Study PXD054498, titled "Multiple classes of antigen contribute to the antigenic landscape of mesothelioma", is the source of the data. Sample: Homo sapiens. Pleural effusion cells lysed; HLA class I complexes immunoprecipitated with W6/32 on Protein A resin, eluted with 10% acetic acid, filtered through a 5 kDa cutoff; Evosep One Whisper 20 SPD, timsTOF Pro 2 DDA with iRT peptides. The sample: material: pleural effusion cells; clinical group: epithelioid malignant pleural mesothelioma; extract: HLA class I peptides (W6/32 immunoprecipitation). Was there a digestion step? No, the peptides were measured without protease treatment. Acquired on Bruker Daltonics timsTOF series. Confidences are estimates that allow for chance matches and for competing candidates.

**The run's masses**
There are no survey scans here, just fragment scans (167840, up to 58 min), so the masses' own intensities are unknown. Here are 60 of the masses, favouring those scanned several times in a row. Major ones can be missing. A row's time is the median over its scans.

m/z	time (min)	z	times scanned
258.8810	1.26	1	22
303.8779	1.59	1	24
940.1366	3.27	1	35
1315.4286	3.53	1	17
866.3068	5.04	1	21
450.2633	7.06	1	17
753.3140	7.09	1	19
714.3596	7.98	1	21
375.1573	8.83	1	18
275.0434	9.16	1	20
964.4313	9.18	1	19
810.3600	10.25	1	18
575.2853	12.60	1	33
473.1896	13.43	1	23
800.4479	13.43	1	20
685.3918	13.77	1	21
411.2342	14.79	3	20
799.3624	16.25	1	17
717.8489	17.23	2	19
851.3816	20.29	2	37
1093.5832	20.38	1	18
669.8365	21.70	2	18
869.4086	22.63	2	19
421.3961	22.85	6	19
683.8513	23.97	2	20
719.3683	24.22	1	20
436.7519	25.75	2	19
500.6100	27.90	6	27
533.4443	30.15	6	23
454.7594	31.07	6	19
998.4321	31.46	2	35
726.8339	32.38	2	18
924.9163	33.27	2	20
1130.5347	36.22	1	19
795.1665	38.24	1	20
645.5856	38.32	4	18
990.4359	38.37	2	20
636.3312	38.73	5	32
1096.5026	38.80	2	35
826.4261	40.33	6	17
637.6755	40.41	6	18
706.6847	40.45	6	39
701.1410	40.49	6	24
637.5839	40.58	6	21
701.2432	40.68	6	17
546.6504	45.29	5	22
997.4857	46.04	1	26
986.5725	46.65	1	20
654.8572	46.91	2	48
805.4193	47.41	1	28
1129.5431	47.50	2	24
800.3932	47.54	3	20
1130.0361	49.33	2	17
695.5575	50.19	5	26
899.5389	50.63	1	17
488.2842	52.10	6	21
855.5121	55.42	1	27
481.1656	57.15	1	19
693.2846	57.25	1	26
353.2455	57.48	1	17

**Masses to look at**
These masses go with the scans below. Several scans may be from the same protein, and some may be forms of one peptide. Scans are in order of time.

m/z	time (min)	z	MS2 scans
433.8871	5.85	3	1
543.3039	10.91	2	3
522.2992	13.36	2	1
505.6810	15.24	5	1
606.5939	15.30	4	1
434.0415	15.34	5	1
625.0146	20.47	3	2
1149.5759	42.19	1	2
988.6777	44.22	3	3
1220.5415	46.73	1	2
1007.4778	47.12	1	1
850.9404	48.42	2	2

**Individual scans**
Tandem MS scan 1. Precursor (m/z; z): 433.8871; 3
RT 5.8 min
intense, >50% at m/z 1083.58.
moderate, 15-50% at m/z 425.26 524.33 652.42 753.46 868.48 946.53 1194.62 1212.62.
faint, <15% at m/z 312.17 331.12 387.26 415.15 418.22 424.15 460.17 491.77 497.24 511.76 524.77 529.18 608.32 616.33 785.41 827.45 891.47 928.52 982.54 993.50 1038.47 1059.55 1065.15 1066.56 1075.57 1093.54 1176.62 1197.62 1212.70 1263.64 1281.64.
Sequences that fit:
- SETNDTKVLRH	high, 99%
Source protein: Keratin, type I cytoskeletal 18 (KRT18, P05783) (or a close relative)
Ions assigned:
312.17  y2
331.12  internal TND
415.15  b4-NH3
425.26  y3
491.77  y8++
524.33  y4
529.18  b5-H2O
652.42  y5
753.46  y6
868.48  y7
982.54  y8
1066.56  y9-NH3
1083.58  y9
1194.62  y10-H2O
1212.62  y10

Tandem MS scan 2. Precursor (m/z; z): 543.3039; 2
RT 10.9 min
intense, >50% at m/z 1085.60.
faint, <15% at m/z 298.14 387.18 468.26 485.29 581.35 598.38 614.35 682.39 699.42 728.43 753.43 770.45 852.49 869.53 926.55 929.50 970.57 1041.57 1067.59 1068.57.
Sequences that fit:
- DTVATLPRGR	high, 99%
Source protein: Cytohesin-interacting protein (CYTIP, O60759)
Ions assigned:
298.14  b3-H2O
387.18  b4
468.26  y4-NH3
485.29  y4
581.35  y5-NH3
682.39  y6-NH3
699.42  y6
753.43  y7-NH3
770.45  y7
852.49  y8-NH3
869.53  y8
970.57  y9
1085.60  precursor

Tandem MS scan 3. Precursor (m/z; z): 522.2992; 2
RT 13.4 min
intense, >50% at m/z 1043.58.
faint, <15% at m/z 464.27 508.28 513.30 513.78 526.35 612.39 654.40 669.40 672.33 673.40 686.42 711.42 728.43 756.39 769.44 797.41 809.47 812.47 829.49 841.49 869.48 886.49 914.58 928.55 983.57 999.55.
Sequences that fit:
- DVTGQVRLR	high, 99%
Source protein: Major vault protein (MVP, Q14764)
Ions assigned:
513.30  precursor-H2O++
513.78  precursor-NH3++
526.35  y4-NH3
654.40  y5-NH3
711.42  y6-NH3
728.43  y6
756.39  b7
812.47  y7-NH3
829.49  y7
841.49  a8
869.48  b8
928.55  y8
1043.58  precursor

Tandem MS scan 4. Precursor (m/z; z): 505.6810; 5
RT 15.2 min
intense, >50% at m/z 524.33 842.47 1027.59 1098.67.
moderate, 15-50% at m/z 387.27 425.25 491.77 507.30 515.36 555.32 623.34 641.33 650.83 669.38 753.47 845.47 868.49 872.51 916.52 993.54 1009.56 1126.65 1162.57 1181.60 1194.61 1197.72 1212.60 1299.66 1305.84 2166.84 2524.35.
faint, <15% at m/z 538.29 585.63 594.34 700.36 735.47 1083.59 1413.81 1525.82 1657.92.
Compared with scan 1, the neutral mass is about 1224.73 Da heavier. Shared peaks include scan 1's y3, y4, y6, y7, y8++, y9 and y10.
Sequences that fit:
- TTRRIVDGKVVSETNDTKVLRH	high, 99%
Source protein: Keratin, type I cytoskeletal 18 (KRT18, P05783) (or a close relative)
Ions assigned:
425.25  y3
491.77  y8++
507.30  y4-NH3
524.33  y4
555.32  b10-NH3++
641.33  y11-H2O++
735.47  y6-H2O
753.47  y6
842.47  b7
868.49  y7
1009.56  b9-H2O
1027.59  b9
1083.59  y9
1098.67  a10
1126.65  b10
1194.61  y10-H2O
1212.60  y10
1299.66  y11
1525.82  b14-NH3
2524.35  precursor

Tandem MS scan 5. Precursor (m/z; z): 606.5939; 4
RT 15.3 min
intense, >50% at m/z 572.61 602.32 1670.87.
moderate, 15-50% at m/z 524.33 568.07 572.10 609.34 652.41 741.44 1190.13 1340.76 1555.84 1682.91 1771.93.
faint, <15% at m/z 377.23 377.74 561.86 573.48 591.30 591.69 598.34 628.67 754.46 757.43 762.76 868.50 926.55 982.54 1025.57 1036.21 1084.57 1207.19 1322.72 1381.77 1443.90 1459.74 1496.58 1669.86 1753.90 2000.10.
Relative to scan 4, this peptide measures about 101.02 Da lighter. Shared peaks include that scan's y4 and y7. Moved by the same mass: scan 4's b7 to 741.44 (b6 here), b9 to 926.55 (b8 here).
Sequences that fit:
- TRRIVDGKVVSETNDTKVLRH	fairly high, 90%
Source protein: Keratin, type I cytoskeletal 18 (KRT18, P05783) (or a close relative)
Ions assigned:
377.23  y6++
524.33  y4
591.30  b16+++
602.32  precursor-NH3++++
652.41  y5
741.44  b6
868.50  y7
926.55  b8
982.54  y8
1322.72  b12-H2O
1340.76  b12
1555.84  b14
1670.87  b15
1682.91  y15
1753.90  b16-H2O
1771.93  b16

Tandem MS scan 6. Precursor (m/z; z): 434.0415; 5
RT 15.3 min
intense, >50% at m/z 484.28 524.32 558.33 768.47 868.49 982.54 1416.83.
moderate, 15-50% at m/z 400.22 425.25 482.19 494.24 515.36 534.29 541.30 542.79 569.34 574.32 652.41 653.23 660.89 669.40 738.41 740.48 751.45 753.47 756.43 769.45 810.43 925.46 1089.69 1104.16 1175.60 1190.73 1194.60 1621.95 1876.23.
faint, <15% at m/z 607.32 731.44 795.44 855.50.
Relative to scan 5, the neutral mass is about 257.18 Da lighter. Shared peaks include that scan's y4, y5, y7 and y8.
Sequences that fit:
- RIVDGKVVSETNDTKVLRH	high, 99%
Source protein: Keratin, type I cytoskeletal 18 (KRT18, P05783) (or a close relative)
Ions assigned:
400.22  internal VDGK
425.25  y3
484.28  b4
524.32  y4
541.30  b5
652.41  y5
669.40  b6
740.48  a7
751.45  b7-NH3
753.47  y6
768.47  b7
868.49  y7
982.54  y8
1194.60  y10-H2O

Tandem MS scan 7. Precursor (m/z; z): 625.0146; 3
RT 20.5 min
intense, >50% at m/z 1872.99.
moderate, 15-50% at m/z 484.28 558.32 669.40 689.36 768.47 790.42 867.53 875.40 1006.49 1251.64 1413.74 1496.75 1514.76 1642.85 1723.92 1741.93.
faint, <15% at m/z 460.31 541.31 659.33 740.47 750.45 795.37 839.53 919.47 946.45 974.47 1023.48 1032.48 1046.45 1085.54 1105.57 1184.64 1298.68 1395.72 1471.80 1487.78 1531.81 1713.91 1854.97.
Relative to scan 6, this peptide measures about 293.15 Da lighter. Recurring here: scan 6's b4, b5, b6 and b7. Shifted by that mass: that scan's y6 to 460.31 (y4 here).
Sequences that fit:
- RIVDGKVVSETNDTKVL	high, 99%
Source protein: Keratin, type I cytoskeletal 18 (KRT18, P05783) (or a close relative)
Ions assigned:
460.31  y4
484.28  b4
541.31  b5
558.32  y5-NH3
669.40  b6
689.36  y6
740.47  a7
750.45  b7-H2O
768.47  b7
790.42  y7
839.53  a8
867.53  b8
919.47  y8
1006.49  y9
1105.57  y10
1184.64  b11
1298.68  b12
1395.72  b13-H2O
1413.74  b13
1487.78  y14-NH3
1496.75  b14-H2O
1514.76  b14
1642.85  b15
1713.91  a16
1723.92  b16-H2O
1741.93  b16

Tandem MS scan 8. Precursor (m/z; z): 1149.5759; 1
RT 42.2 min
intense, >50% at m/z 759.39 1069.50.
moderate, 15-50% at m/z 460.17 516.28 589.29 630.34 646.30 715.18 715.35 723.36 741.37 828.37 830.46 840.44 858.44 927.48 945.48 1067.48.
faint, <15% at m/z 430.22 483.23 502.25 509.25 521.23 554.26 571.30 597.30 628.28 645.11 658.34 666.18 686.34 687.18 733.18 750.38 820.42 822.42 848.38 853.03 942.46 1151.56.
Sequences that fit:
- EVTATSGLVSW	fairly high, 95%
Source protein: Leucine-rich repeat and fibronectin type-III domain-containing protein 4 (LRFN4, Q6PJG9)
Ions assigned:
502.25  b5
589.29  b6
628.28  b7-H2O
630.34  y6-H2O
646.30  b7
741.37  b8-H2O
759.39  b8
820.42  y8
830.46  a9
840.44  b9-H2O
858.44  b9
927.48  b10-H2O
945.48  b10

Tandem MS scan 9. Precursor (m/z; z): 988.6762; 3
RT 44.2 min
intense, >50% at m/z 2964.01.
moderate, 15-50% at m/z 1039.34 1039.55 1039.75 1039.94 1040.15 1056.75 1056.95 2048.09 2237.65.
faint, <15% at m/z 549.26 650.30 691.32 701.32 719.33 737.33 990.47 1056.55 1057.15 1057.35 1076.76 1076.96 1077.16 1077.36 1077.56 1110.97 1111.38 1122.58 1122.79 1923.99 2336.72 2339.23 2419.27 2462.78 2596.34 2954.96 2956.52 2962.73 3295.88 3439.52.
Sequences that fit: not identified

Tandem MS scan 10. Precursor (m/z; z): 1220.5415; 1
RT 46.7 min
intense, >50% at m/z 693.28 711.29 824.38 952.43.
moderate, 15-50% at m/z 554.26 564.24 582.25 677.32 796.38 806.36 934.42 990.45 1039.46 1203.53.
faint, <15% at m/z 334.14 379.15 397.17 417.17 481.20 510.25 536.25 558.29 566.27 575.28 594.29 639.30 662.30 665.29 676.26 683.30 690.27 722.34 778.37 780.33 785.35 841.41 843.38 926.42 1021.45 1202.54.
Sequences that fit:
- ETFGFEIQSY	high, 99%
Source protein: Cytohesin-interacting protein (CYTIP, O60759)
Ions assigned:
334.14  internal GFE
379.15  y3-H2O
397.17  y3
481.20  internal FGFE
510.25  y4
554.26  a5
564.24  b5-H2O
582.25  b5
639.30  y5
683.30  a6
693.28  b6-H2O
711.29  b6
796.38  a7
806.36  b7-H2O
824.38  b7
843.38  y7
934.42  b8-H2O
952.43  b8
990.45  y8
1021.45  b9-H2O
1039.46  b9
1202.54  precursor-H2O

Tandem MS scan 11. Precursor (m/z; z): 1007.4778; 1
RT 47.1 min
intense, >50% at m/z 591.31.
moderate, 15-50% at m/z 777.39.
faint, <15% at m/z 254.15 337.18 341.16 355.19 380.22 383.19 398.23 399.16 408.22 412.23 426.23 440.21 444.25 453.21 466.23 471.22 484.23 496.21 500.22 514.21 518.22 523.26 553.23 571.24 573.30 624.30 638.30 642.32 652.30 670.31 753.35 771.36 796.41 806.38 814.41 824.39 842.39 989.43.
Sequences that fit:
- ETWPGVTAF	high, 99%
Source protein: Cyclin-dependent kinase 18 (CDK18, Q07002)
Ions assigned:
254.15  internal PGV
341.16  internal WPG
355.19  internal PGVT
426.23  internal PGVTA
496.21  b4-H2O
553.23  b5-H2O
571.24  b5
573.30  y6-H2O
591.31  y6
642.32  a6
652.30  b6-H2O
670.31  b6
753.35  b7-H2O
771.36  b7
777.39  y7
814.41  a8
824.39  b8-H2O
842.39  b8

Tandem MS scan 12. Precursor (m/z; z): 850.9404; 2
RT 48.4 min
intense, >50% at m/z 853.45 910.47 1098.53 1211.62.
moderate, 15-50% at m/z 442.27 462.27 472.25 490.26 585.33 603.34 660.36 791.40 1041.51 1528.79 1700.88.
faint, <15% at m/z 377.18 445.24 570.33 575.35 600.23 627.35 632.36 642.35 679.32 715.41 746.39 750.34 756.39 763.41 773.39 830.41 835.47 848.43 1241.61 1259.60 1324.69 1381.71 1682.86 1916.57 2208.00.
Sequences that fit:
- TAFGLLGMGPEGQPLGR	high, 99%
Source protein: Major vault protein (MVP, Q14764)
Ions assigned:
377.18  b4
442.27  y4
462.27  a5
472.25  b5-H2O
490.26  b5
570.33  y5
575.35  a6
585.33  b6-H2O
603.34  b6
627.35  y6
632.36  a7
642.35  b7-H2O
660.36  b7
756.39  y7
763.41  a8
773.39  b8-H2O
791.40  b8
830.41  b9-H2O
848.43  b9
853.45  y8
910.47  y9
1041.51  y10
1098.53  y11
1211.62  y12
1241.61  b13-H2O
1259.60  b13
1324.69  y13
1381.71  y14
1528.79  y15
1700.88  precursor

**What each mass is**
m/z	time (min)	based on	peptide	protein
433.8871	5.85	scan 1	SETNDTKVLRH	KRT18 (or a close relative)
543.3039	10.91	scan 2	DTVATLPRGR	CYTIP
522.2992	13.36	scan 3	DVTGQVRLR	MVP
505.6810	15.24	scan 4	TTRRIVDGKVVSETNDTKVLRH	KRT18 (or a close relative)
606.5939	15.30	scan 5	TRRIVDGKVVSETNDTKVLRH	KRT18 (or a close relative)
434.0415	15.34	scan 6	RIVDGKVVSETNDTKVLRH	KRT18 (or a close relative)
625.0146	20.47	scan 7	RIVDGKVVSETNDTKVL	KRT18 (or a close relative)
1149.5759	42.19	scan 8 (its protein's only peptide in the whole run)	EVTATSGLVSW	LRFN4 (rests on one peptide)
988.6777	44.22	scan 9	unknown	-
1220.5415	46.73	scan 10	ETFGFEIQSY	CYTIP
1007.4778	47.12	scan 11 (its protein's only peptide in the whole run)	ETWPGVTAF	CDK18 (rests on one peptide)
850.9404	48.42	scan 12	TAFGLLGMGPEGQPLGR	MVP

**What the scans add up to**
- Scans 1, 4, 5, 6 and 7: 5 peptides of Keratin, type I cytoskeletal 18 (KRT18, P05783). These scans cover residues 409-430 of its 430 residues.
- Scans 2 and 10: 2 peptides of Cytohesin-interacting protein (CYTIP, O60759). These scans cover residues 47-56 and 86-95 of its 359 residues.
- Scans 3 and 12: 2 peptides of Major vault protein (MVP, Q14764). These scans cover residues 76-84 and 844-860 of its 893 residues.